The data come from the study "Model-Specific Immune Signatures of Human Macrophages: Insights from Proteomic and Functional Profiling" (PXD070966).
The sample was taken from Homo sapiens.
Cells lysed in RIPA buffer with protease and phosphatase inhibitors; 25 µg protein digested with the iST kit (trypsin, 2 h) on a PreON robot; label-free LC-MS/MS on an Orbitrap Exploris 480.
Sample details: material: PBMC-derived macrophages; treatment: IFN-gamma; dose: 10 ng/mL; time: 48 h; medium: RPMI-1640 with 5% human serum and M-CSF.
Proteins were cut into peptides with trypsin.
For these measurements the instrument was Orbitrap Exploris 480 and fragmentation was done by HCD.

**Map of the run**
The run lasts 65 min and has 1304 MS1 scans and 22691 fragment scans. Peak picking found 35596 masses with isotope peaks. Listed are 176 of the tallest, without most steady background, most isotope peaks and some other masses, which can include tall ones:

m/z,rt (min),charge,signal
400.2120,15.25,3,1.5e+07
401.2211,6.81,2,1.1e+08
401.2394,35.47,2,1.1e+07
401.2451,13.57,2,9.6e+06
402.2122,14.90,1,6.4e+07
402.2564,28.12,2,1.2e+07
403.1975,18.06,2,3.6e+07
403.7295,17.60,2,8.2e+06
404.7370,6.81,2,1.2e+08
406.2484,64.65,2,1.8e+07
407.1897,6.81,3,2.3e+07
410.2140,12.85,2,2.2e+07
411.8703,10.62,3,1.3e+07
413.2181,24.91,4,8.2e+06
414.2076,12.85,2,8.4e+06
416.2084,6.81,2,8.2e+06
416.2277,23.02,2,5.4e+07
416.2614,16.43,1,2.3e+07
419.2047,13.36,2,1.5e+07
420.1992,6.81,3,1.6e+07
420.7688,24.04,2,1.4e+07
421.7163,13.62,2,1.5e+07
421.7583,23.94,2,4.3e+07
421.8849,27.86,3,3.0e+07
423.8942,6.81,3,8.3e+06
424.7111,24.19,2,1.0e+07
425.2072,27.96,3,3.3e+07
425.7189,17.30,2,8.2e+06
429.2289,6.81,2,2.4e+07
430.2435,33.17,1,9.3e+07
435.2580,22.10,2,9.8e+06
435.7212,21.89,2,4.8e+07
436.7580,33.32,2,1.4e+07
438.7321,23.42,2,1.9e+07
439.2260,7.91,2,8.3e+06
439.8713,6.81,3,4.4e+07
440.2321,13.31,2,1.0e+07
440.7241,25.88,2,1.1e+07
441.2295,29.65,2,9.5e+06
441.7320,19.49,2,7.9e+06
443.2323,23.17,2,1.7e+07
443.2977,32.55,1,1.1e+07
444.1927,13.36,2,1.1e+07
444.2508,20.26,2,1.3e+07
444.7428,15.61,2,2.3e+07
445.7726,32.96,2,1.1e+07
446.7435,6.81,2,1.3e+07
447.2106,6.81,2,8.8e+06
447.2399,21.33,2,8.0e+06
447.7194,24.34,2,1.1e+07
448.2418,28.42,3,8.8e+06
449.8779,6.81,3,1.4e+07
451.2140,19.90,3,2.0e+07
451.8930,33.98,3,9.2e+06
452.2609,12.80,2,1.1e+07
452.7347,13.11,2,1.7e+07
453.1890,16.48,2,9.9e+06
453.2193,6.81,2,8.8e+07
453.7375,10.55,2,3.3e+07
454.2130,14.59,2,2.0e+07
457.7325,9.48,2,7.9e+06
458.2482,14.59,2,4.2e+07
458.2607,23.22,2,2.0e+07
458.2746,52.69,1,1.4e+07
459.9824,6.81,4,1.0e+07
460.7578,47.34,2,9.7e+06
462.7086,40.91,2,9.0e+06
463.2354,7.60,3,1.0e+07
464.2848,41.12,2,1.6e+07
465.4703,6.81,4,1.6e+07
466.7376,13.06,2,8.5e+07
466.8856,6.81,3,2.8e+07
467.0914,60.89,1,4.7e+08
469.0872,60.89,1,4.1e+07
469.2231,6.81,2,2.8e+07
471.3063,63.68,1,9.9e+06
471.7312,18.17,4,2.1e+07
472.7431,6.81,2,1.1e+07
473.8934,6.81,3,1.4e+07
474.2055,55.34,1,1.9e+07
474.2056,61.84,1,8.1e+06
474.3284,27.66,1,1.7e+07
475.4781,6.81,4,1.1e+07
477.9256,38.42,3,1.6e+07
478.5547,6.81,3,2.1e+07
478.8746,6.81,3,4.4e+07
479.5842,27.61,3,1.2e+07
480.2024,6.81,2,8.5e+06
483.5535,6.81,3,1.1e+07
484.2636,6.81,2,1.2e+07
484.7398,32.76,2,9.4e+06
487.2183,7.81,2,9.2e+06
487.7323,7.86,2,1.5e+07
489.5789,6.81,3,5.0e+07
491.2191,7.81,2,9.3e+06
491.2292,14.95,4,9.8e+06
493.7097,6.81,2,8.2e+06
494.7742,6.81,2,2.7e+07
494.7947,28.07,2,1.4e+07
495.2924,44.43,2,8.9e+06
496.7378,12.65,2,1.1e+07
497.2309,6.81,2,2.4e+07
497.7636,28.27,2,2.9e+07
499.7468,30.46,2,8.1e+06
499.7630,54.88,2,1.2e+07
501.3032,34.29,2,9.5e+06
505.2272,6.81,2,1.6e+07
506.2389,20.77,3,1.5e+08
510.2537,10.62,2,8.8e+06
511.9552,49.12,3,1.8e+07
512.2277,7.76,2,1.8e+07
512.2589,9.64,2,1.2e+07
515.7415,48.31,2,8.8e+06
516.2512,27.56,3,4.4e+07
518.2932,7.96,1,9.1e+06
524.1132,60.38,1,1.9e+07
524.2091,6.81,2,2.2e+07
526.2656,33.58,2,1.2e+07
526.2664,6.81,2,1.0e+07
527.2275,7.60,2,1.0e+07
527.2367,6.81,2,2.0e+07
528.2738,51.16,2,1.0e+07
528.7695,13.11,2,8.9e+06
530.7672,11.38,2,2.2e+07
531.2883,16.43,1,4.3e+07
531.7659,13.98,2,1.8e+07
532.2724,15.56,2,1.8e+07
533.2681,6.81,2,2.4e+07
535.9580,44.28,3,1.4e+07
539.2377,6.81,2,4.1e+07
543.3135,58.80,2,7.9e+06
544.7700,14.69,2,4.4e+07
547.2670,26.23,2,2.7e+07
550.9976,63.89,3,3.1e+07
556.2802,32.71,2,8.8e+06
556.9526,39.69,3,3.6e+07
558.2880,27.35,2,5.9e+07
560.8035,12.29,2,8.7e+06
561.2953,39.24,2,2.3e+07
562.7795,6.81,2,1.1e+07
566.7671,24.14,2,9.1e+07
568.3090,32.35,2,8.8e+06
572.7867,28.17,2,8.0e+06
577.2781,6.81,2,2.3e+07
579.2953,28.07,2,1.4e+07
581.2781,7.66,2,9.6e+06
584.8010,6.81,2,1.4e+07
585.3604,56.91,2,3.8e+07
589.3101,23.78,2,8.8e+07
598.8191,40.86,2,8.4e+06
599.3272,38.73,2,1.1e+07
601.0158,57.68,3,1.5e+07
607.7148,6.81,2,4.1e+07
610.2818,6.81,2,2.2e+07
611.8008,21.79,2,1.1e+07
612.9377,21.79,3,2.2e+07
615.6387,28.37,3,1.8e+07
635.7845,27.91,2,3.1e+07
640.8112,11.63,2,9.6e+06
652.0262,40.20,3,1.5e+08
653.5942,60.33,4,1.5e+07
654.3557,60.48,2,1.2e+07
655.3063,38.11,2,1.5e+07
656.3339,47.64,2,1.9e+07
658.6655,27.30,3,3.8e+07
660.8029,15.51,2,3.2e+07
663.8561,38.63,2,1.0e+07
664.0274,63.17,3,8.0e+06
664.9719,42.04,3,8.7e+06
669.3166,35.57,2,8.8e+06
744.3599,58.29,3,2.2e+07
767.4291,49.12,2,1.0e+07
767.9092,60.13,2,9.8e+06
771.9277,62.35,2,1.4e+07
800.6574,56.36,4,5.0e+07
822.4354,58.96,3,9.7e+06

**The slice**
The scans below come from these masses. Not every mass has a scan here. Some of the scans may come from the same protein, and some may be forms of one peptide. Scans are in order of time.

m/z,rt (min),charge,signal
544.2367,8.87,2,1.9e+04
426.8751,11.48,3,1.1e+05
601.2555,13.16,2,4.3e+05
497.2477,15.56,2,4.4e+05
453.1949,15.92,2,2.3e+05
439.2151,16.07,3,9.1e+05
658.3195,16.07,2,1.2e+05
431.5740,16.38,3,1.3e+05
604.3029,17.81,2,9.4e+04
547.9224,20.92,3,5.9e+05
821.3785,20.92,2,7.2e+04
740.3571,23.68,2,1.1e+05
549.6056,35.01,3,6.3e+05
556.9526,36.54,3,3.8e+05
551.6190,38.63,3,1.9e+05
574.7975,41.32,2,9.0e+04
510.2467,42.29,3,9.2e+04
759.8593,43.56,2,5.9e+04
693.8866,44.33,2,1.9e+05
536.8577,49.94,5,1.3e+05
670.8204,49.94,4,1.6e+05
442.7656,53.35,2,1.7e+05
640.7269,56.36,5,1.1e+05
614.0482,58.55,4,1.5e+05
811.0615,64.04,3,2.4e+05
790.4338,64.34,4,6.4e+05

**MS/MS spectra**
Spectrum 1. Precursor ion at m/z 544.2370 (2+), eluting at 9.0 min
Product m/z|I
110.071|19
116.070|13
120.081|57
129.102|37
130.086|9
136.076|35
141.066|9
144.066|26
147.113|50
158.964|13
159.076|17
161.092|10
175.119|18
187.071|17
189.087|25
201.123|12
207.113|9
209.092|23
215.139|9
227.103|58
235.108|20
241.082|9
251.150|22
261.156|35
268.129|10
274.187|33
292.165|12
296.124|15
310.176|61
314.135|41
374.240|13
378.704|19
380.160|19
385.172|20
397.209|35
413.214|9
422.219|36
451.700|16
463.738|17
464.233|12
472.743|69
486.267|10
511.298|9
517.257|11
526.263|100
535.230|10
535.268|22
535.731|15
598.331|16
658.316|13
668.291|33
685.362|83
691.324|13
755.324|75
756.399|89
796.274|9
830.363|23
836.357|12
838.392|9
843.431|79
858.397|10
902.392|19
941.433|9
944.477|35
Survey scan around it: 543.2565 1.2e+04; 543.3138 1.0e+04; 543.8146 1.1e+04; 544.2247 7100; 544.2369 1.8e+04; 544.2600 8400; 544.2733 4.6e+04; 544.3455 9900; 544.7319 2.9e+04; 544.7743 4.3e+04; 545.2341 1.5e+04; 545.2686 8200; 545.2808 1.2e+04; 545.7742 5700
Rank 1: QEGDDGPDVR (0.99)
From: Rap guanine nucleotide exchange factor 1 (RAPGEF1, Q13905)
Assigned peaks: 175.12 (y1), 241.08 (b2-NH3), 274.19 (y2), 486.27 (y4), 526.26 (y5-NH3), 535.23 (precursor-H2O²⁺), 658.32 (y6), 796.27 (b8-H2O), 830.36 (y8)

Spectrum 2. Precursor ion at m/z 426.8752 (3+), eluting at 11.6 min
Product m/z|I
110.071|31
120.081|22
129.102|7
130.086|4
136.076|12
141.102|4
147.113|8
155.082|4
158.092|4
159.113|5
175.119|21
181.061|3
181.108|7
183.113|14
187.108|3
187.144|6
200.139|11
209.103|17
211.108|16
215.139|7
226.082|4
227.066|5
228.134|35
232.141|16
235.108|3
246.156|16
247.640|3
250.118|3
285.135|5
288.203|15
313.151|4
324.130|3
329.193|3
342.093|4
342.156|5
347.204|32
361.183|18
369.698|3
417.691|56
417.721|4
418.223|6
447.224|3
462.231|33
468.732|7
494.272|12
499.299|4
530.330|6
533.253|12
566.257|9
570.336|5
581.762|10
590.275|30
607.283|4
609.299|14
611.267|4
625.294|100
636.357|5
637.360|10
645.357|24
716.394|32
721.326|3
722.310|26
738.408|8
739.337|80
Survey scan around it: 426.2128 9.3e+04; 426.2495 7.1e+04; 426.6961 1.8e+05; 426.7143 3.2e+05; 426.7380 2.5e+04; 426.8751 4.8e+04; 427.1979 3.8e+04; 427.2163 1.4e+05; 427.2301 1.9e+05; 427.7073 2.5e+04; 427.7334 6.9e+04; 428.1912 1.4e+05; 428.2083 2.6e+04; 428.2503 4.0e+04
Rank 1: unknown
Several fragments fit a peptide of similar m/z: HADLEIR (2+, m/z 427.23): 175.12 (y1), 209.10 (b2), 288.20 (y2), 324.13 (b3), 530.33 (y4), 566.26 (b5), 645.36 (y5), 716.39 (y6)

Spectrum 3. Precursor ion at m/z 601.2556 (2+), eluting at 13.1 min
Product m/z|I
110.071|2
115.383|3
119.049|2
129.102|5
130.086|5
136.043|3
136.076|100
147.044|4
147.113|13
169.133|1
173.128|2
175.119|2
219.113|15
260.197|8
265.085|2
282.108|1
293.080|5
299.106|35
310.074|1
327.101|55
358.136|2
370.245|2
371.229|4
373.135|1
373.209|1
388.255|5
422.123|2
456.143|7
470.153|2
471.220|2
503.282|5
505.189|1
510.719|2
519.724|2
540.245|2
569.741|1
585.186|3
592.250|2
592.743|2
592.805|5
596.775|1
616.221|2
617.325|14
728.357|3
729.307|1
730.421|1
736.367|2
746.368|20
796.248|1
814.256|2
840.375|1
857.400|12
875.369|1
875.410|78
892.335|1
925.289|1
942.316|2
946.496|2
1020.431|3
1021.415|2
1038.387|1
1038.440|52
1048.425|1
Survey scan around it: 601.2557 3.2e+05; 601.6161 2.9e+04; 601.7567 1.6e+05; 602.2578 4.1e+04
Rank 1: YM[Dioxidation]EENDQLK (0.90)
From: B-cell receptor-associated protein 31 (BCAP31, P51572)
Assigned peaks: 129.10 (y1-H2O), 130.09 (y1-NH3), 136.08 (immonium Y), 147.11 (y1), 260.20 (y2), 265.09 (internal M[Dioxidation]E-CO), 293.08 (internal M[Dioxidation]E), 299.11 (a2), 327.10 (b2), 358.14 (internal NDQ), 370.25 (y3-H2O), 371.23 (y3-NH3), 373.14 (internal EEN), 388.26 (y3), 422.12 (internal M[Dioxidation]EE), 456.14 (b3), 471.22 (internal NDQL), 503.28 (y4), 510.72 (y8-H2O²⁺), 519.72 (y8²⁺), 585.19 (b4), 592.25 (precursor-H2O²⁺), 592.74 (precursor-NH3²⁺), 617.33 (y5), 728.36 (y6-H2O), 746.37 (y6), 796.25 (b6-H2O), 814.26 (b6), 857.40 (y7-H2O), 875.41 (y7), 925.29 (b7-NH3), 942.32 (b7), 1020.43 (y8-H2O), 1021.42 (y8-NH3), 1038.44 (y8)

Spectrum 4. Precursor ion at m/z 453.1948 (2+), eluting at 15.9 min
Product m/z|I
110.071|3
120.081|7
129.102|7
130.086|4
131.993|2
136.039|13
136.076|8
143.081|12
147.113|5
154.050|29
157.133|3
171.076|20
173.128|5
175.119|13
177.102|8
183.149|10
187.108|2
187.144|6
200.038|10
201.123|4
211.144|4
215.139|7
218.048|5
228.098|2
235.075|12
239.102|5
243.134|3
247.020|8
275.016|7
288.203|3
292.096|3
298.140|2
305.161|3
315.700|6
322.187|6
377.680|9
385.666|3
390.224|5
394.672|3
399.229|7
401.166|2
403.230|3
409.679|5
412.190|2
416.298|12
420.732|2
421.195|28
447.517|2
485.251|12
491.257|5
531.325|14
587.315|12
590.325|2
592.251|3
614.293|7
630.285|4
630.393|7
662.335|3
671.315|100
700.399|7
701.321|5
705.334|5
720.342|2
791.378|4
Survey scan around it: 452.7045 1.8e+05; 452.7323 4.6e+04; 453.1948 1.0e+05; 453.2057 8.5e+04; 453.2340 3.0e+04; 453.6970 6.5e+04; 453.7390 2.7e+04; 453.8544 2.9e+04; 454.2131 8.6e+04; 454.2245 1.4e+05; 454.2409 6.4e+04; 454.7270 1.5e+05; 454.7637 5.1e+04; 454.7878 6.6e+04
Rank 1: SM[Oxidation]GEYFR (0.99)
From: ATP synthase F(1) complex subunit alpha, mitochondrial (ATP5F1A, P25705)
Assigned peaks: 120.08 (immonium F), 136.08 (immonium Y), 171.08 (b2-CH4SO), 175.12 (y1), 228.10 (b3-CH4SO), 235.08 (b2), 292.10 (b3), 305.16 (y2-NH3), 322.19 (y2), 377.68 (y6-CH4SO²⁺), 401.17 (y6-NH3²⁺), 409.68 (y6²⁺), 421.20 (precursor-CH4SO²⁺), 485.25 (y3), 614.29 (y4), 671.32 (y5)

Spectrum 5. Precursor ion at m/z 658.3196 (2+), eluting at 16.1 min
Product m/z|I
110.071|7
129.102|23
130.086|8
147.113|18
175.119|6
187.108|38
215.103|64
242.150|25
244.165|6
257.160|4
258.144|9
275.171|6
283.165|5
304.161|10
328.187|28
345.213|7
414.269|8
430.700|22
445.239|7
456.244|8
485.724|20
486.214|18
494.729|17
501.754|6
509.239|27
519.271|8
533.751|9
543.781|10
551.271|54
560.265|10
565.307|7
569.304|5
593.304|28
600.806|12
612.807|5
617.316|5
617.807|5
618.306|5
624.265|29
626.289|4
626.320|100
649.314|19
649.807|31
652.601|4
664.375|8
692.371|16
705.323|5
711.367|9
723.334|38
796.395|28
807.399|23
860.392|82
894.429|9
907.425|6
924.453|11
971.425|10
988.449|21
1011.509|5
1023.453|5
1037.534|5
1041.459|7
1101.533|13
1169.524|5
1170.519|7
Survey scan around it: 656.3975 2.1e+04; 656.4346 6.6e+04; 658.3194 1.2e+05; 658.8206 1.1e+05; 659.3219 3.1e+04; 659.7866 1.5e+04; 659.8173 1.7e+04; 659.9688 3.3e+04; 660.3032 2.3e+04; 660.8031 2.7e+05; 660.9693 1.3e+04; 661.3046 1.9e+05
Rank 1: DVLQHVDSM[Oxidation]QK (0.99)
From: Monoglyceride lipase (MGLL, Q99685)
Assigned peaks: 110.07 (immonium H), 129.10 (y1-H2O), 130.09 (y1-NH3), 147.11 (y1), 187.11 (a2), 215.10 (b2), 242.15 (internal LQ), 257.16 (y2-H2O), 258.14 (y2-NH3), 275.17 (y2), 328.19 (b3), 430.70 (y7²⁺), 445.24 (y4-CH4SO), 456.24 (b4), 485.72 (y8-H2O²⁺), 486.21 (y8-NH3²⁺), 494.73 (y8²⁺), 509.24 (y4), 519.27 (y9-CH4SO²⁺), 551.27 (y9²⁺), 560.27 (y5-CH4SO), 565.31 (a5), 593.30 (b5), 600.81 (y10²⁺), 624.27 (y5), 626.32 (precursor-CH4SO²⁺), 649.31 (precursor-H2O²⁺), 649.81 (precursor-NH3²⁺), 664.38 (a6), 692.37 (b6), 705.32 (y6-H2O), 723.33 (y6), 796.40 (y7-CH4SO), 807.40 (b7), 860.39 (y7), 894.43 (b8), 924.45 (y8-CH4SO), 971.43 (y8-NH3), 988.45 (y8), 1023.45 (b9-H2O), 1037.53 (y9-CH4SO), 1041.46 (b9), 1101.53 (y9), 1169.52 (b10), 1170.52 (b10 isotope)

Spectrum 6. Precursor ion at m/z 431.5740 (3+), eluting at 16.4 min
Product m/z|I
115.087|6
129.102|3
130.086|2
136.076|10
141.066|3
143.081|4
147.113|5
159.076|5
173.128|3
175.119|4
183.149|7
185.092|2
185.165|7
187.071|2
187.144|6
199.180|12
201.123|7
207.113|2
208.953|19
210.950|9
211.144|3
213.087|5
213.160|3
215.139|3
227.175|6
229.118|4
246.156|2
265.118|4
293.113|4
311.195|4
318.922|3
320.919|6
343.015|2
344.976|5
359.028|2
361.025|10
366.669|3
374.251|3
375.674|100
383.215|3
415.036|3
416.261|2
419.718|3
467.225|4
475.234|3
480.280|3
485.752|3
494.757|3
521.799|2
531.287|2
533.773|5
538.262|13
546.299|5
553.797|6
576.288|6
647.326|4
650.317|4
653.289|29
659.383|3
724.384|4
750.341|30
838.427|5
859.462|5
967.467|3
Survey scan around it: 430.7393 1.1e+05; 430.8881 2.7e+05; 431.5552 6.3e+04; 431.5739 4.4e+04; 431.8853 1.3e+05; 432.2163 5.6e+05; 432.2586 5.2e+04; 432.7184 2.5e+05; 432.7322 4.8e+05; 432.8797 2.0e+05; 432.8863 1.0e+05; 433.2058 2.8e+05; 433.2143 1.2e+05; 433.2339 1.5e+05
Rank 1: LLVENGANVHAR (0.90)
From: Transient receptor potential cation channel subfamily V member 2 (TRPV2, Q9Y5S1)
Assigned peaks: 175.12 (y1), 199.18 (a2), 227.18 (b2), 246.16 (y2), 383.22 (y3), 419.72 (y8²⁺), 475.23 (y9-H2O²⁺), 533.77 (y10²⁺), 724.38 (y7), 838.43 (y8), 967.47 (y9)
Another precursor seems to contribute: LPDAYER (2+, m/z 432.22): 211.14 (b2), 467.23 (y3), 538.26 (y4), 653.29 (y5), 750.34 (y6)

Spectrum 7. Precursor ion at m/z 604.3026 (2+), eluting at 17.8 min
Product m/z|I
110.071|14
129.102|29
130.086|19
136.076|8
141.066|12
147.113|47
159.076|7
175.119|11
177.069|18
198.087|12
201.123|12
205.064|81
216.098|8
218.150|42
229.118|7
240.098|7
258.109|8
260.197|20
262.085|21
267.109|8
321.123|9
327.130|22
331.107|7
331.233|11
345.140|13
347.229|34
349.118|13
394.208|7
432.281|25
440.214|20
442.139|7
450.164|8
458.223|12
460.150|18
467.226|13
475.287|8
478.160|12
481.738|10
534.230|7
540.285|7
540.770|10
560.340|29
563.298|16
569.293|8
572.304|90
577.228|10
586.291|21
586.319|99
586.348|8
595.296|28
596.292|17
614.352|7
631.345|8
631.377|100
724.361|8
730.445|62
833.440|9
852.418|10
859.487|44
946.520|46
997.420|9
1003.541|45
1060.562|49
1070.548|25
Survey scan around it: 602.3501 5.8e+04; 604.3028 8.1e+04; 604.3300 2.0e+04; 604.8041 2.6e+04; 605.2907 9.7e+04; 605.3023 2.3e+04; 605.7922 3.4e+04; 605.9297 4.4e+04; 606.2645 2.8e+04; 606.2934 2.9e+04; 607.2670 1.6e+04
Rank 1: M[Oxidation]GGSEVAQTLAK (0.99)
From: Aminopeptidase B (RNPEP, Q9H4A4)
Assigned peaks: 129.10 (y1-H2O), 130.09 (y1-NH3), 141.07 (b2-CH4SO), 147.11 (y1), 177.07 (a2), 198.09 (b3-CH4SO), 201.12 (y2-NH3), 205.06 (b2), 218.15 (y2), 229.12 (internal EV), 262.09 (b3), 321.12 (a4), 331.11 (b4-H2O), 331.23 (y3), 349.12 (b4), 432.28 (y4), 450.16 (a5), 460.15 (b5-H2O), 478.16 (b5), 560.34 (y5), 572.30 (precursor-CH4SO²⁺), 577.23 (b6), 595.30 (precursor-H2O²⁺), 614.35 (y6-NH3), 631.38 (y6), 730.45 (y7), 859.49 (y8), 946.52 (y9), 1003.54 (y10), 1060.56 (y11)

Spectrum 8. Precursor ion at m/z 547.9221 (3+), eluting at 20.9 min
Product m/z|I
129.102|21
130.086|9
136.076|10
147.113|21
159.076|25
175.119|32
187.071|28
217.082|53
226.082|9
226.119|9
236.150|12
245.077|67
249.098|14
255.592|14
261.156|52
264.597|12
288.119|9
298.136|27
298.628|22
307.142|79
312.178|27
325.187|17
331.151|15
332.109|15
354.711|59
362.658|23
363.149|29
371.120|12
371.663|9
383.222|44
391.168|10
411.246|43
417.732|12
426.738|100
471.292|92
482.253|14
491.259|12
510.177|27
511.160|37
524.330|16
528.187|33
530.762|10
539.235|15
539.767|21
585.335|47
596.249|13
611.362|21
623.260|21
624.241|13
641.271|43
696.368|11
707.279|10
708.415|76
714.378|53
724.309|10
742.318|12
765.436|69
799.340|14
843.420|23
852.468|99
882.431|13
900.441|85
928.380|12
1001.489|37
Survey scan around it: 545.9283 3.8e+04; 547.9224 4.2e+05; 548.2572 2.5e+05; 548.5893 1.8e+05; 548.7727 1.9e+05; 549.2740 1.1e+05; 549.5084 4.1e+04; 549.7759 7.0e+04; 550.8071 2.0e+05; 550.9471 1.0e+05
Rank 1: QHM[Oxidation]DITGEENPLNK (0.99)
From: Aminopeptidase B (RNPEP, Q9H4A4)
Assigned peaks: 129.10 (y1-H2O), 130.09 (y1-NH3), 147.11 (y1), 159.08 (internal TG), 187.07 (internal GE), 236.15 (y4²⁺), 249.10 (b2-NH3), 255.59 (b4-H2O²⁺), 261.16 (y2), 264.60 (b4²⁺), 288.12 (internal TGE), 325.19 (internal NPL), 362.66 (b6-H2O²⁺), 363.15 (b6-NH3²⁺), 371.66 (b6²⁺), 391.17 (b7-H2O²⁺), 471.29 (y4), 510.18 (b4-H2O), 511.16 (b4-NH3), 528.19 (b4), 585.34 (y5), 623.26 (b5-H2O), 624.24 (b5-NH3), 641.27 (b5), 696.37 (y6-H2O), 714.38 (y6), 724.31 (b6-H2O), 742.32 (b6), 799.34 (b7), 843.42 (y7), 882.43 (y8-H2O), 900.44 (y8), 928.38 (b8), 1001.49 (y9)

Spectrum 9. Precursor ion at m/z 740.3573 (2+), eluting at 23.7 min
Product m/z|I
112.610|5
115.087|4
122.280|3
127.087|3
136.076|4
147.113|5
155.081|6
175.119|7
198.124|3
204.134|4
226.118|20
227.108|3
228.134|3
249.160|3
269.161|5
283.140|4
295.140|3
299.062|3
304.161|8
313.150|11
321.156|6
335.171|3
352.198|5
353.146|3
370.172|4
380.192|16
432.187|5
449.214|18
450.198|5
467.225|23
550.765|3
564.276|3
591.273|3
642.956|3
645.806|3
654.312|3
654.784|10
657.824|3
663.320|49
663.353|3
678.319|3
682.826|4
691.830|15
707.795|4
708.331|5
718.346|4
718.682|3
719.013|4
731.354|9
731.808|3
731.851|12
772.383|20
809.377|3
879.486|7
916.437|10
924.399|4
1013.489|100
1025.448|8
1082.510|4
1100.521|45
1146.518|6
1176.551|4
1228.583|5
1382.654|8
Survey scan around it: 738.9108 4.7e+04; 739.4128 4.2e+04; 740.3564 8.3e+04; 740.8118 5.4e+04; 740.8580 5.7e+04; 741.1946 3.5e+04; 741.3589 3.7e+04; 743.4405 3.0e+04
Rank 1: PGPQSPGSPLEEER (0.99)
From: Putative neutrophil cytosol factor 1B (NCF1B, A6NI72) (or a close relative)
Assigned peaks: 127.09 (a2), 155.08 (b2), 175.12 (y1), 198.12 (internal PQ-CO), 226.12 (internal PQ), 283.14 (internal GPQ), 295.14 (internal PQS-H2O), 304.16 (y2), 313.15 (internal PQS), 352.20 (a4), 370.17 (internal GPQS), 380.19 (b4), 449.21 (b5-H2O), 450.20 (b5-NH3), 467.23 (b5), 550.77 (y10²⁺), 564.28 (b6), 654.31 (y12-H2O²⁺), 663.32 (y12²⁺), 682.83 (y13-H2O²⁺), 691.83 (y13²⁺), 708.33 (b8), 731.35 (precursor-H2O²⁺), 731.85 (precursor-NH3²⁺), 772.38 (y6), 916.44 (y8), 1013.49 (y9), 1082.51 (y10-H2O), 1100.52 (y10), 1176.55 (b12), 1228.58 (y11), 1382.65 (y13)

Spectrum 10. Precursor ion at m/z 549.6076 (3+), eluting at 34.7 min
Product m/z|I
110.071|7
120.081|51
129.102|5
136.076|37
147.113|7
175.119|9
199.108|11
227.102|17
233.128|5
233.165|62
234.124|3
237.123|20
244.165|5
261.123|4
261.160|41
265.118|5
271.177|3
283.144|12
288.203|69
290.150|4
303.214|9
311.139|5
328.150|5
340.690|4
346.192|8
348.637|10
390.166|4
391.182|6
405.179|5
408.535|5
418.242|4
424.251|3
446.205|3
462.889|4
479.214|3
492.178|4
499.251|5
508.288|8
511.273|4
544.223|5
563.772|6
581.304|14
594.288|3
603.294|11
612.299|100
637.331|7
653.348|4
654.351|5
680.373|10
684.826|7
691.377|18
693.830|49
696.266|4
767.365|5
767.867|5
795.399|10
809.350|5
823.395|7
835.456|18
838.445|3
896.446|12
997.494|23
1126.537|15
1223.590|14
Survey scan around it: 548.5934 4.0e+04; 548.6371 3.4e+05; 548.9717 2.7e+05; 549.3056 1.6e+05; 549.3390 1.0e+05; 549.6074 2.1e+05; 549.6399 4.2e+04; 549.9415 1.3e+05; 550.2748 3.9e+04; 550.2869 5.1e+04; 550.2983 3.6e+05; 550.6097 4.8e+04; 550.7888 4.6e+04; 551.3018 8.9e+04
Rank 1: IFYPETTDVYDRK (0.99)
From: Ras GTPase-activating-like protein IQGAP2 (IQGAP2, Q13576)
Assigned peaks: 120.08 (immonium F), 129.10 (y1-H2O), 136.08 (immonium Y), 147.11 (y1), 199.11 (internal PE-CO), 227.10 (internal PE), 233.13 (internal YP-CO), 233.17 (a2), 261.12 (internal YP), 261.16 (b2), 283.14 (internal FY-CO), 303.21 (y2), 311.14 (internal FY), 328.15 (internal PET), 340.69 (y5²⁺), 390.17 (internal YPE), 408.54 (y10³⁺), 418.24 (y3), 462.89 (y11³⁺), 479.21 (internal TDVY), 499.25 (y8²⁺), 544.22 (internal PETTD), 563.77 (y9²⁺), 581.30 (y4), 603.29 (y10-H2O²⁺), 612.30 (y10²⁺), 680.37 (y5), 684.83 (y11-H2O²⁺), 693.83 (y11²⁺), 767.37 (y12²⁺), 767.87 (y12²⁺ isotope), 795.40 (y6), 896.45 (y7), 997.49 (y8), 1126.54 (y9), 1223.59 (y10)

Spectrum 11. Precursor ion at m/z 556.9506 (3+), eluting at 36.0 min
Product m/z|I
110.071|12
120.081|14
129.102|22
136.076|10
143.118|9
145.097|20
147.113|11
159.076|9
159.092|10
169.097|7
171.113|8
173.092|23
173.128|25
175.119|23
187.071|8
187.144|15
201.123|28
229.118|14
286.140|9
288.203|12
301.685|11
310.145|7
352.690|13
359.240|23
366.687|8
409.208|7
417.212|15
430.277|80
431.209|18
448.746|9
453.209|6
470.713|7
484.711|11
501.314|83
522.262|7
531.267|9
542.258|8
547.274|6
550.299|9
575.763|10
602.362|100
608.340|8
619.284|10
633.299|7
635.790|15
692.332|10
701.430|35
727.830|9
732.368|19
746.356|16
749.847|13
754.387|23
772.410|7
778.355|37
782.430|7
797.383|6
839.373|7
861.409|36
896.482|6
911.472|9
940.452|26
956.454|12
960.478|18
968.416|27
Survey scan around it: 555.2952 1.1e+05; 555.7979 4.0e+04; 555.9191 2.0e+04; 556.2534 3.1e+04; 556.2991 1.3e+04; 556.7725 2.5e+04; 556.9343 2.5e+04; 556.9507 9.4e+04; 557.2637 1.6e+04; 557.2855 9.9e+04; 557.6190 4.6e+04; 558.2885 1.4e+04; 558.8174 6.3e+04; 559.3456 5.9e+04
Rank 1: LDSHP[Oxidation]C[Carbamidomethyl]LEVTAAALR (0.70); another sequence or form (0.30)
From: Aminopeptidase B (RNPEP, Q9H4A4), if the peptide is right
Assigned peaks: 110.07 (immonium H), 145.10 (internal TA-CO), 173.09 (internal TA), 175.12 (y1), 201.12 (a2), 229.12 (b2), 288.20 (y2), 301.69 (y6²⁺), 359.24 (y3), 430.28 (y4), 453.21 (b4), 484.71 (b8²⁺), 501.31 (y5), 575.76 (b10-H2O²⁺), 602.36 (y6), 701.43 (y7), 839.37 (b7), 968.42 (b8)

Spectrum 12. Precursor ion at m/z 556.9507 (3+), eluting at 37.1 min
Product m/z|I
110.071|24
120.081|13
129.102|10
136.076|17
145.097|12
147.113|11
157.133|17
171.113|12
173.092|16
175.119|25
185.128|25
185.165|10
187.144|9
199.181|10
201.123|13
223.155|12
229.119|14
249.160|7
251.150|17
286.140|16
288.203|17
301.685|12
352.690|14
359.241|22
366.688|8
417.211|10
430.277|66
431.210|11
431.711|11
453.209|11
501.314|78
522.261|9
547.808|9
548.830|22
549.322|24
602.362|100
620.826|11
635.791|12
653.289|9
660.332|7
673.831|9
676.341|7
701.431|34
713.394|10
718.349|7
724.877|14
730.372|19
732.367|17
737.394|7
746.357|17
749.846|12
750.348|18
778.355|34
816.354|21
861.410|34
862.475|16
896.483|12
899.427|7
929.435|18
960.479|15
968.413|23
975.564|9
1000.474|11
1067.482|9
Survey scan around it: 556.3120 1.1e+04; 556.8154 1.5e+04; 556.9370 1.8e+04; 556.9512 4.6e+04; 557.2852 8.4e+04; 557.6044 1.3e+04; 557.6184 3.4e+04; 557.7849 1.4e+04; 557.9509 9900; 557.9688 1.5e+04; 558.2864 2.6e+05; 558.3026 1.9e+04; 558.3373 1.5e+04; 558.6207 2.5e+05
Rank 1: LDSHP[Oxidation]C[Carbamidomethyl]LEVTAAALR (0.70); another sequence or form (0.30)
From: Aminopeptidase B (RNPEP, Q9H4A4), if the peptide is right
Assigned peaks: 110.07 (immonium H), 175.12 (y1), 201.12 (a2), 229.12 (b2), 288.20 (y2), 301.69 (y6²⁺), 359.24 (y3), 430.28 (y4), 453.21 (b4), 501.31 (y5), 602.36 (y6), 701.43 (y7), 968.41 (b8), 1067.48 (b9)

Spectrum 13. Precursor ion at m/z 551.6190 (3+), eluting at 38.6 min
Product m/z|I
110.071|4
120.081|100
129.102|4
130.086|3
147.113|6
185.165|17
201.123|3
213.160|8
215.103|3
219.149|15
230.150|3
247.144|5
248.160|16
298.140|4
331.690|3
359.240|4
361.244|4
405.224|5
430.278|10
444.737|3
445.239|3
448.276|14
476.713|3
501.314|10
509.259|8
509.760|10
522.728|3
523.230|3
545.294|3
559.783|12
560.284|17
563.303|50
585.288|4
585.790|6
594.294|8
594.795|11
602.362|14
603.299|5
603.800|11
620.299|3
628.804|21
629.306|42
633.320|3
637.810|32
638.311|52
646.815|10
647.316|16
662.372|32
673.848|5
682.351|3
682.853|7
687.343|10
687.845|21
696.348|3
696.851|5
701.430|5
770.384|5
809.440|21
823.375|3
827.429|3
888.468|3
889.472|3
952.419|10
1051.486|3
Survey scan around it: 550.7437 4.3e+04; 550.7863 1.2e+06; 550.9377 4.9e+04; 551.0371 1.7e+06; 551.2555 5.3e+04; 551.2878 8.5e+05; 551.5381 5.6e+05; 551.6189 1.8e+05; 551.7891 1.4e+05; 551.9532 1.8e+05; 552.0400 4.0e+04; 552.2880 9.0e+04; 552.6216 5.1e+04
Rank 1: LDSHPC[Carbamidomethyl]LEVTAAALR (0.90)
From: Aminopeptidase B (RNPEP, Q9H4A4)
Assigned peaks: 110.07 (immonium H), 201.12 (a2), 298.14 (b3-H2O), 359.24 (y3), 430.28 (y4), 476.71 (b8²⁺), 501.31 (y5), 602.36 (y6), 701.43 (y7), 770.38 (y14²⁺), 823.38 (b7), 952.42 (b8), 1051.49 (b9)
Another precursor seems to contribute: LVSNHSLHETSSVFVDSLTK (4+, m/z 550.79): 147.11 (y1), 213.16 (b2), 248.16 (y2), 361.24 (y3), 448.28 (y4), 563.30 (y5), 662.37 (y6), 809.44 (y7), 888.47 (b8)

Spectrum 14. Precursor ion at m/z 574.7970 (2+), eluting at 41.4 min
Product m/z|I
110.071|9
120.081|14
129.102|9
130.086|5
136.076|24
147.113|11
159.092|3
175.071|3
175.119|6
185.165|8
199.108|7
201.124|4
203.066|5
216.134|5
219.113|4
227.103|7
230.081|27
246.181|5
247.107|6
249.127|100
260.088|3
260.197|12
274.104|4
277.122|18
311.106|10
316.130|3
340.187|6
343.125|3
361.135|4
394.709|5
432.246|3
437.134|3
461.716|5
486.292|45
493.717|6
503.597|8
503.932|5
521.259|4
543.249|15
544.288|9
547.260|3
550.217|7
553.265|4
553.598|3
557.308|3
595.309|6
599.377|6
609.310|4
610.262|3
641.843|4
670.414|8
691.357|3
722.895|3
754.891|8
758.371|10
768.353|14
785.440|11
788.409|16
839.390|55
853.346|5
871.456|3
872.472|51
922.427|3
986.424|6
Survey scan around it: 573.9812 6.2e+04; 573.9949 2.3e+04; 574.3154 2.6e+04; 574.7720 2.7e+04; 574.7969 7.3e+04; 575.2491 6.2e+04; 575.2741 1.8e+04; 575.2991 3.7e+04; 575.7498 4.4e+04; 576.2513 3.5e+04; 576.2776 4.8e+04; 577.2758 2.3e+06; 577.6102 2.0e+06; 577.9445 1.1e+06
Rank 1: M[Dioxidation]ISDAIPELK (0.85); another sequence or form (0.15)
From: Malate dehydrogenase, mitochondrial (MDH2, P40926)
Assigned peaks: 129.10 (y1-H2O), 130.09 (y1-NH3), 147.11 (y1), 175.07 (internal SD-CO), 199.11 (internal PE-CO), 201.12 (internal IS), 203.07 (internal SD), 227.10 (internal PE), 249.13 (a2), 260.20 (y2), 274.10 (internal SDA), 277.12 (b2), 340.19 (internal IPE), 486.29 (y4), 550.22 (b5), 599.38 (y5), 670.41 (y6), 785.44 (y7), 872.47 (y8)

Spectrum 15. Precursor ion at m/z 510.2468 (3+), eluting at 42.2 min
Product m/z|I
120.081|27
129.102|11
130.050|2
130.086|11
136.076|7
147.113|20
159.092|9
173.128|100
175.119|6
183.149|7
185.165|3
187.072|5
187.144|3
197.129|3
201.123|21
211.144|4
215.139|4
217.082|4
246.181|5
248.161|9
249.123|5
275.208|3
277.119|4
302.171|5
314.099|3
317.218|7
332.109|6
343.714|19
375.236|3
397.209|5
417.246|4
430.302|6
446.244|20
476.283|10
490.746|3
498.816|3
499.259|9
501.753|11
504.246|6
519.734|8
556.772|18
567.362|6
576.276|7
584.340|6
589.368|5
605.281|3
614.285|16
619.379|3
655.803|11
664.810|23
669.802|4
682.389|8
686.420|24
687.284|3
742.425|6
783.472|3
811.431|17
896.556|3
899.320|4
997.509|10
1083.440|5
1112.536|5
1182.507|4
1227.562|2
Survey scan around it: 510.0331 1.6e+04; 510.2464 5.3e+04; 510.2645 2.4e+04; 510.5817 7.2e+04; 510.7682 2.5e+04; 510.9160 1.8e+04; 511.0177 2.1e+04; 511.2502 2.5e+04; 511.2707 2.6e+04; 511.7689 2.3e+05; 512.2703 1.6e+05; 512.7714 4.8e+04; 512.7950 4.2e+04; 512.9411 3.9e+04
Rank 1: no reliable match

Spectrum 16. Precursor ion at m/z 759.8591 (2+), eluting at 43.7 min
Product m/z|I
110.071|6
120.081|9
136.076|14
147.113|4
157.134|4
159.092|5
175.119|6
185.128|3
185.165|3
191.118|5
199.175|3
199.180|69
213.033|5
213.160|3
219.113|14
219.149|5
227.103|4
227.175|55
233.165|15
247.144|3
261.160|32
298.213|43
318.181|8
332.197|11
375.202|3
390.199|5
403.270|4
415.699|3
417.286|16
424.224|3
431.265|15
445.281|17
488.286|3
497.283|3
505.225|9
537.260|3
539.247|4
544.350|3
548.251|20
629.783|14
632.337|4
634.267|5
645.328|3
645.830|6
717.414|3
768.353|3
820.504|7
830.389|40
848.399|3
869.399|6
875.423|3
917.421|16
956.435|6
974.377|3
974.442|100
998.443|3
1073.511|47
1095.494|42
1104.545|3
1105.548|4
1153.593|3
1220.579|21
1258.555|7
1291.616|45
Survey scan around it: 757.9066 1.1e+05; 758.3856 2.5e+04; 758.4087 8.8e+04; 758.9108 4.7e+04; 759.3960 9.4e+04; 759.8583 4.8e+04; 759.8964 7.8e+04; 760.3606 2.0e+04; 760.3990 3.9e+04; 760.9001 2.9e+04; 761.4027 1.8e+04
Relative to scan 10, the neutral mass is about 128.10 Da lighter. The peaks in common include scan 10's b2. Moved by the same mass: that scan's y2 to 175.12 (y1 here), y7 to 768.35 (y6 here), y8 to 869.40 (y7 here), y9 to 998.44 (y8 here), y10 to 1095.49 (y9 here).
Rank 1: IFYPETTDVYDR (0.99)
From: Ras GTPase-activating-like protein IQGAP2 (IQGAP2, Q13576)
Assigned peaks: 120.08 (immonium F), 136.08 (immonium Y), 175.12 (y1), 233.17 (a2), 261.16 (b2), 424.22 (b3), 539.25 (y9-H2O²⁺), 548.25 (y9²⁺), 629.78 (y10²⁺), 768.35 (y6), 869.40 (y7), 998.44 (y8), 1095.49 (y9), 1258.56 (y10)
Another precursor seems to contribute: IIAFVGSPVEDNEK (2+, m/z 759.40): 147.11 (y1), 227.18 (b2), 298.21 (b3), 390.20 (y3), 445.28 (b4), 505.23 (y4), 544.35 (b5), 634.27 (y5), 830.39 (y7), 917.42 (y8), 974.44 (y9), 1073.51 (y10), 1220.58 (y11), 1291.62 (y12)

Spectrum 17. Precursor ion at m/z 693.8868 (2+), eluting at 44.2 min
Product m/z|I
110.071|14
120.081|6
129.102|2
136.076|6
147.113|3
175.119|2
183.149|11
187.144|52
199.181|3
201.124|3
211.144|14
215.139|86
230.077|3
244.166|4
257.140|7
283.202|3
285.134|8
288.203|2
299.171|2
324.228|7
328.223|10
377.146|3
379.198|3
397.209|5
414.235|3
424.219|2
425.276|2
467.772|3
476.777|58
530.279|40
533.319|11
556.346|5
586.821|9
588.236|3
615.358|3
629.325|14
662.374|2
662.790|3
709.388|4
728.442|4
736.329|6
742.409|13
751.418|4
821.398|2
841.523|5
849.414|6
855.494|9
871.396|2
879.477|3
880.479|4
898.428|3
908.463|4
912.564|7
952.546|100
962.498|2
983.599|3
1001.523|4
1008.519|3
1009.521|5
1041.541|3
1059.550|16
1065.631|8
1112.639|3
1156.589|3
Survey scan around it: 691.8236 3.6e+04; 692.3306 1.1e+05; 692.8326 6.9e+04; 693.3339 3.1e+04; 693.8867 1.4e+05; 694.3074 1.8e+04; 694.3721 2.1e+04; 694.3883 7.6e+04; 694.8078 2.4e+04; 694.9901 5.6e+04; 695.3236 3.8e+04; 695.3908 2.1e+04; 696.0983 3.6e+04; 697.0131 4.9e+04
Rank 1: no reliable match

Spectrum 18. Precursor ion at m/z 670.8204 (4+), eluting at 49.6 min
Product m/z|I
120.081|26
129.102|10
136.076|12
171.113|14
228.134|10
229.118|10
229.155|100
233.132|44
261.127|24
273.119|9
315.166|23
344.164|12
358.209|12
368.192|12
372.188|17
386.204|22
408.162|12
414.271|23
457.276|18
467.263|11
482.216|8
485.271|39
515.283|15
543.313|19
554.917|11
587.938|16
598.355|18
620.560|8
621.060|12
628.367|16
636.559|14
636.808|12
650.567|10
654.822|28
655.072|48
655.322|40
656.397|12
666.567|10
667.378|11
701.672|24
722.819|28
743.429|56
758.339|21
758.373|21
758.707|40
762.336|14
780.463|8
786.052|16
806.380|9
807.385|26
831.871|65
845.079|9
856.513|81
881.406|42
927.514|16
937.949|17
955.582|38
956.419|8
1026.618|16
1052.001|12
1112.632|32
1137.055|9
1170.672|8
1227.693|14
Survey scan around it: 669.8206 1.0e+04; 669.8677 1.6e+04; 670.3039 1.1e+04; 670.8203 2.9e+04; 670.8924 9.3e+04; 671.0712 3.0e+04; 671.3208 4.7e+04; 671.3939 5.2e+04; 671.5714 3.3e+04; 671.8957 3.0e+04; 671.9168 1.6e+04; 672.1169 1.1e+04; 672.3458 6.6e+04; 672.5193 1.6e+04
Rank 1: M[Oxidation]LM[Oxidation]GLDLLVFAHDHVGHGQSEGER (0.90)
From: Monoglyceride lipase (MGLL, Q99685)
Assigned peaks: 120.08 (immonium F), 233.13 (a2), 261.13 (b2), 273.12 (internal GQS), 344.16 (b3-CH4SO), 408.16 (b3), 482.22 (y13³⁺), 554.92 (y15³⁺), 587.94 (y16³⁺), 654.82 (precursor-CH4SO⁴⁺), 655.07 (precursor-CH4SO⁴⁺ isotope), 655.32 (precursor-CH4SO⁴⁺ 2nd isotope), 666.57 (precursor-NH3⁴⁺), 701.67 (y19³⁺), 722.82 (y13²⁺), 758.34 (y14²⁺), 758.37 (y21³⁺), 758.71 (y21³⁺ isotope), 762.34 (y7), 806.38 (b7), 807.39 (y22³⁺), 831.87 (y15²⁺), 845.08 (y23³⁺), 881.41 (y16²⁺), 937.95 (y17²⁺), 956.42 (y9), 1052.00 (y19²⁺), 1137.06 (y21²⁺)
Another precursor seems to contribute: LGGSAVISLEGKPL (2+, m/z 670.89): 171.11 (b2), 228.13 (b3), 229.16 (y2), 315.17 (b4), 386.20 (b5), 414.27 (y4), 485.27 (b6), 543.31 (y5), 598.36 (b7), 656.40 (y6), 743.43 (y7), 856.51 (y8), 927.51 (b10), 955.58 (y9), 1026.62 (y10), 1112.63 (b12), 1170.67 (y12), 1227.69 (y13)

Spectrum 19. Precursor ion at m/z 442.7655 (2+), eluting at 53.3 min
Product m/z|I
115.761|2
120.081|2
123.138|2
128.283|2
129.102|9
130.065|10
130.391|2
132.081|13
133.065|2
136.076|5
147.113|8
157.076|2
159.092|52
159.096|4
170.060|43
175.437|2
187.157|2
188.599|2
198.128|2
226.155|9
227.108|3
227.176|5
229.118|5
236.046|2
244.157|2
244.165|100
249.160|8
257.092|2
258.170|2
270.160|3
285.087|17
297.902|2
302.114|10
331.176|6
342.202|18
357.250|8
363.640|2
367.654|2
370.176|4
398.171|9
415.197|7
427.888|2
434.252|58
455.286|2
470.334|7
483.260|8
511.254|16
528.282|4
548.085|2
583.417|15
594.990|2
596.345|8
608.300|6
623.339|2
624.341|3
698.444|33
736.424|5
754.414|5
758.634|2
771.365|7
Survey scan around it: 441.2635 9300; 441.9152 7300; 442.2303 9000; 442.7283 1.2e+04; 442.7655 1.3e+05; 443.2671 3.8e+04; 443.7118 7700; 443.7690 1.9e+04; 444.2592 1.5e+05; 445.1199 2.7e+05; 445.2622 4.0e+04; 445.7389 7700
Rank 1: WDLLIPK (0.99)
From: Transient receptor potential cation channel subfamily V member 2 (TRPV2, Q9Y5S1)
Assigned peaks: 129.10 (y1-H2O), 147.11 (y1), 159.09 (immonium W), 226.16 (y2-H2O), 227.18 (internal LL), 229.12 (internal DL), 244.17 (y2), 302.11 (b2), 342.20 (internal DLL), 357.25 (y3), 415.20 (b3), 434.25 (precursor-NH3²⁺), 455.29 (internal DLLI), 470.33 (y4), 528.28 (b4), 583.42 (y5), 698.44 (y6)

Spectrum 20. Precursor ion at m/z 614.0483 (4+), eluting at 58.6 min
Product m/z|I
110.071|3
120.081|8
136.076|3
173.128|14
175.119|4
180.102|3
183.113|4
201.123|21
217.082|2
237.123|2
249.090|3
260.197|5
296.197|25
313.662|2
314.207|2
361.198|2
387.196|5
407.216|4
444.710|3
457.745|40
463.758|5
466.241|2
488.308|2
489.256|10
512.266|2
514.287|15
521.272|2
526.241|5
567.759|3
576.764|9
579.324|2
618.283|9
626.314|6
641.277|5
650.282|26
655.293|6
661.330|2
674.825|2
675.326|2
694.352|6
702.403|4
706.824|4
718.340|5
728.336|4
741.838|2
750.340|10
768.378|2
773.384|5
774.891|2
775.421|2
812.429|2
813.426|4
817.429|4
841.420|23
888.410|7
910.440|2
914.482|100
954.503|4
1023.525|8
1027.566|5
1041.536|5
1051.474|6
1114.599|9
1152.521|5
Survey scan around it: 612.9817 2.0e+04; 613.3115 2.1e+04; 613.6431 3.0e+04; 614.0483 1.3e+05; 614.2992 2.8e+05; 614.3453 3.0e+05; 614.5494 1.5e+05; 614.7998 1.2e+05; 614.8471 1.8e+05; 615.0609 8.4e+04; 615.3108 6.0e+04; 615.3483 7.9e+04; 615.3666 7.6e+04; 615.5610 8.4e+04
Rank 1: ISQHLDFISIM[Oxidation]TYDFHGAWR (0.99)
From: Chitinase-3-like protein 1 (CHI3L1, P36222)
Assigned peaks: 110.07 (immonium H), 120.08 (immonium F), 136.08 (immonium Y), 173.13 (a2), 175.12 (y1), 183.11 (b2-H2O), 201.12 (b2), 249.09 (internal M[Oxidation]T), 313.66 (y5²⁺), 361.20 (y2), 387.20 (y6²⁺), 444.71 (y7²⁺), 466.24 (b4), 489.26 (y4), 512.27 (b9-H2O²⁺), 521.27 (b9²⁺), 526.24 (y8²⁺), 567.76 (y9-H2O²⁺), 576.76 (y9²⁺), 579.32 (b5), 618.28 (y10-CH4SO²⁺), 626.31 (y5), 641.28 (y10-H2O²⁺), 650.28 (y10²⁺), 674.83 (y11-CH4SO²⁺), 675.33 (y11-CH4SO²⁺ isotope), 694.35 (b6), 706.82 (y11²⁺), 718.34 (y12-CH4SO²⁺), 750.34 (y12²⁺), 773.38 (y6), 813.43 (a7), 841.42 (b7), 888.41 (y7), 954.50 (b8), 1023.53 (b9-H2O), 1041.54 (b9), 1051.47 (y8), 1152.52 (y9)
Another precursor seems to contribute: ISIPDVDLDLK (2+, m/z 614.34): 260.20 (y2), 314.21 (b3), 488.31 (y4), 702.40 (y6), 817.43 (y7), 914.48 (y8), 1027.57 (y9), 1114.60 (y10)

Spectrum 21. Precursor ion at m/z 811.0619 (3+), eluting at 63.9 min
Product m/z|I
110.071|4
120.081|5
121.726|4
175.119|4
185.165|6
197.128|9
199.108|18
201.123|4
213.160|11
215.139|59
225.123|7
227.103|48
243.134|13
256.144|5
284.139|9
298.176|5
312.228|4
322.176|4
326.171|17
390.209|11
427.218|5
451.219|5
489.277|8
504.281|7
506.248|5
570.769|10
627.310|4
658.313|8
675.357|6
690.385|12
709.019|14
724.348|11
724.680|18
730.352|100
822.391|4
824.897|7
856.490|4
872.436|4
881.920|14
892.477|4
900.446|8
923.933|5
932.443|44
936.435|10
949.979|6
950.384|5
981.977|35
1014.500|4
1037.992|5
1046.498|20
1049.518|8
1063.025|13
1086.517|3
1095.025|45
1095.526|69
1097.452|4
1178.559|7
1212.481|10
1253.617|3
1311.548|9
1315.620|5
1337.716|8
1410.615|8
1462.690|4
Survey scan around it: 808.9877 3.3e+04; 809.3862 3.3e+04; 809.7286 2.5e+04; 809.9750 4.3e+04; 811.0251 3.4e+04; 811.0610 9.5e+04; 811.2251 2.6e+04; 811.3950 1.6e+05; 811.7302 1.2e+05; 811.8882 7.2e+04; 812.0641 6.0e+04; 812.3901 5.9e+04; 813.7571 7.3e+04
Rank 1: ELPEVTNSVFHEINM[Oxidation]WVSQR (0.99)
From: Monoglyceride lipase (MGLL, Q99685)
Assigned peaks: 110.07 (immonium H), 120.08 (immonium F), 175.12 (y1), 199.11 (internal PE-CO), 201.12 (internal VT), 215.14 (a2), 225.12 (b2-H2O), 227.10 (internal PE), 243.13 (b2), 322.18 (b3-H2O), 326.17 (internal PEV), 390.21 (y3), 427.22 (internal PEVT), 451.22 (b4-H2O), 489.28 (y4), 627.31 (b11²⁺), 658.31 (y10²⁺), 675.36 (y5), 730.35 (y18³⁺), 822.39 (y6), 824.90 (y13²⁺), 872.44 (y7-CH4SO), 881.92 (y14²⁺), 900.45 (y15-CH4SO²⁺), 923.93 (y15-NH3²⁺), 932.44 (y15²⁺), 936.44 (y7), 949.98 (y16-CH4SO²⁺), 981.98 (y16²⁺), 1014.50 (y17-CH4SO²⁺), 1037.99 (y17-NH3²⁺), 1046.50 (y17²⁺), 1049.52 (y8), 1063.03 (y18-CH4SO²⁺), 1086.52 (y18-NH3²⁺), 1095.03 (y18²⁺), 1095.53 (y18²⁺ isotope), 1178.56 (y9), 1253.62 (b11), 1315.62 (y10), 1462.69 (y11)

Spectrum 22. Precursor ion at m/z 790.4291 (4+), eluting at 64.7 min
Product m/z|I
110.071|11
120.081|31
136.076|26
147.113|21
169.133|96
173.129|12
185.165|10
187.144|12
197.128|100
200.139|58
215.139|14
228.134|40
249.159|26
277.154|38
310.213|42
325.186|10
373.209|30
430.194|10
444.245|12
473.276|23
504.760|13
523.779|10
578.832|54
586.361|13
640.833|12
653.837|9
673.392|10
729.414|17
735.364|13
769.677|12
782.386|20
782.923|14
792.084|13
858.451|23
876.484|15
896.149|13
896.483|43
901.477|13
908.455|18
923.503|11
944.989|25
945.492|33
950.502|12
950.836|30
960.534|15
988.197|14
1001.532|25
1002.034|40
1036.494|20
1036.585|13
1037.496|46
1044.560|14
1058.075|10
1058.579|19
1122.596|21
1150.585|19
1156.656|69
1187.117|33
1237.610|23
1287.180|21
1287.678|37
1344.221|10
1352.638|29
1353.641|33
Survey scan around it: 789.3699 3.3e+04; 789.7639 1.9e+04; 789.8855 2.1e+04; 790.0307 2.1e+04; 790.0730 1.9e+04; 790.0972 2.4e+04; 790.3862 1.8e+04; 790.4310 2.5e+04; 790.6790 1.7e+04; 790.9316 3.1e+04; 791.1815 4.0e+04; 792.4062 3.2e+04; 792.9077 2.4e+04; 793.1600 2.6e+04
Rank 1: PVIYISIEEIISTHSLLLEHQDAIAPEK (0.99)
From: Ras GTPase-activating-like protein IQGAP2 (IQGAP2, Q13576)
Assigned peaks: 110.07 (immonium H), 136.08 (immonium Y), 147.11 (y1), 169.13 (a2), 197.13 (b2), 310.21 (b3), 373.21 (y3), 444.25 (y4), 473.28 (b4), 504.76 (y9²⁺), 586.36 (b5), 673.39 (b6), 858.45 (y23³⁺), 896.15 (y24³⁺), 901.48 (y16²⁺), 944.99 (y17²⁺), 945.49 (y17²⁺ isotope), 950.50 (y25³⁺), 950.84 (y25³⁺ isotope), 988.20 (y26³⁺), 1001.53 (y18²⁺), 1002.03 (y18²⁺ isotope), 1044.56 (b9), 1058.08 (y19²⁺), 1058.58 (y19²⁺ isotope), 1122.60 (y20²⁺), 1187.12 (y21²⁺), 1287.18 (y23²⁺), 1287.68 (y23²⁺ isotope)

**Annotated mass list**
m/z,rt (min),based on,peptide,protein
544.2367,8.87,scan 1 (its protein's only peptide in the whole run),QEGDDGPDVR,RAPGEF1 (rests on one peptide)
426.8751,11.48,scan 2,unknown,-
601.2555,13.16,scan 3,YM[Dioxidation]EENDQLK,BCAP31
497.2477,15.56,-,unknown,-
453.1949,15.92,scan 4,SM[Oxidation]GEYFR,ATP5F1A
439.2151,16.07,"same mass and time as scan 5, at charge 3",DVLQHVDSM[Oxidation]QK,MGLL
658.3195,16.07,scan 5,DVLQHVDSM[Oxidation]QK,MGLL
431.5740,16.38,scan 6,LLVENGANVHAR,TRPV2
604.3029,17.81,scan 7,M[Oxidation]GGSEVAQTLAK,RNPEP
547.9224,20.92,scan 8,QHM[Oxidation]DITGEENPLNK,RNPEP
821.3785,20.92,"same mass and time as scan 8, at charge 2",QHM[Oxidation]DITGEENPLNK,RNPEP
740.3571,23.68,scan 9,PGPQSPGSPLEEER,NCF1B (or a close relative)
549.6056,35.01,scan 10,IFYPETTDVYDRK,IQGAP2
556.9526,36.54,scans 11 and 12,LDSHP[Oxidation]C[Carbamidomethyl]LEVTAAALR (uncertain),"RNPEP, if the peptide is right"
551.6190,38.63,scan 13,LDSHPC[Carbamidomethyl]LEVTAAALR,RNPEP
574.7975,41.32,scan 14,M[Dioxidation]ISDAIPELK,MDH2
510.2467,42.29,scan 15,unknown,-
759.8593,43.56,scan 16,IFYPETTDVYDR,IQGAP2
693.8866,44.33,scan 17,unknown,-
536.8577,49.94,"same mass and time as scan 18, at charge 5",M[Oxidation]LM[Oxidation]GLDLLVFAHDHVGHGQSEGER,MGLL
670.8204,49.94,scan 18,M[Oxidation]LM[Oxidation]GLDLLVFAHDHVGHGQSEGER,MGLL
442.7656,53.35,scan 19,WDLLIPK,TRPV2
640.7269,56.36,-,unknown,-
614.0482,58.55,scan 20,ISQHLDFISIM[Oxidation]TYDFHGAWR,CHI3L1
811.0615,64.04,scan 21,ELPEVTNSVFHEINM[Oxidation]WVSQR,MGLL
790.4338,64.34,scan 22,PVIYISIEEIISTHSLLLEHQDAIAPEK,IQGAP2

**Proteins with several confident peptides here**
- Scans 5, 18 and 21: 3 peptides of Monoglyceride lipase (MGLL, Q99685). These scans cover residues 64-87, 99-109 and 274-293 of its 303 residues.
- Scans 6 and 19: 2 peptides of Transient receptor potential cation channel subfamily V member 2 (TRPV2, Q9Y5S1). These scans cover residues 181-192 and 384-390 of its 764 residues.
- Scans 7, 8 and 13: 3 peptides of Aminopeptidase B (RNPEP, Q9H4A4). These scans cover residues 80-94, 381-394 and 612-623 of its 650 residues. Scans 11 and 12 may belong here too.
- Scans 10, 16 and 22: 3 peptides of Ras GTPase-activating-like protein IQGAP2 (IQGAP2, Q13576). These scans cover residues 128-140 and 1206-1233 of its 1575 residues.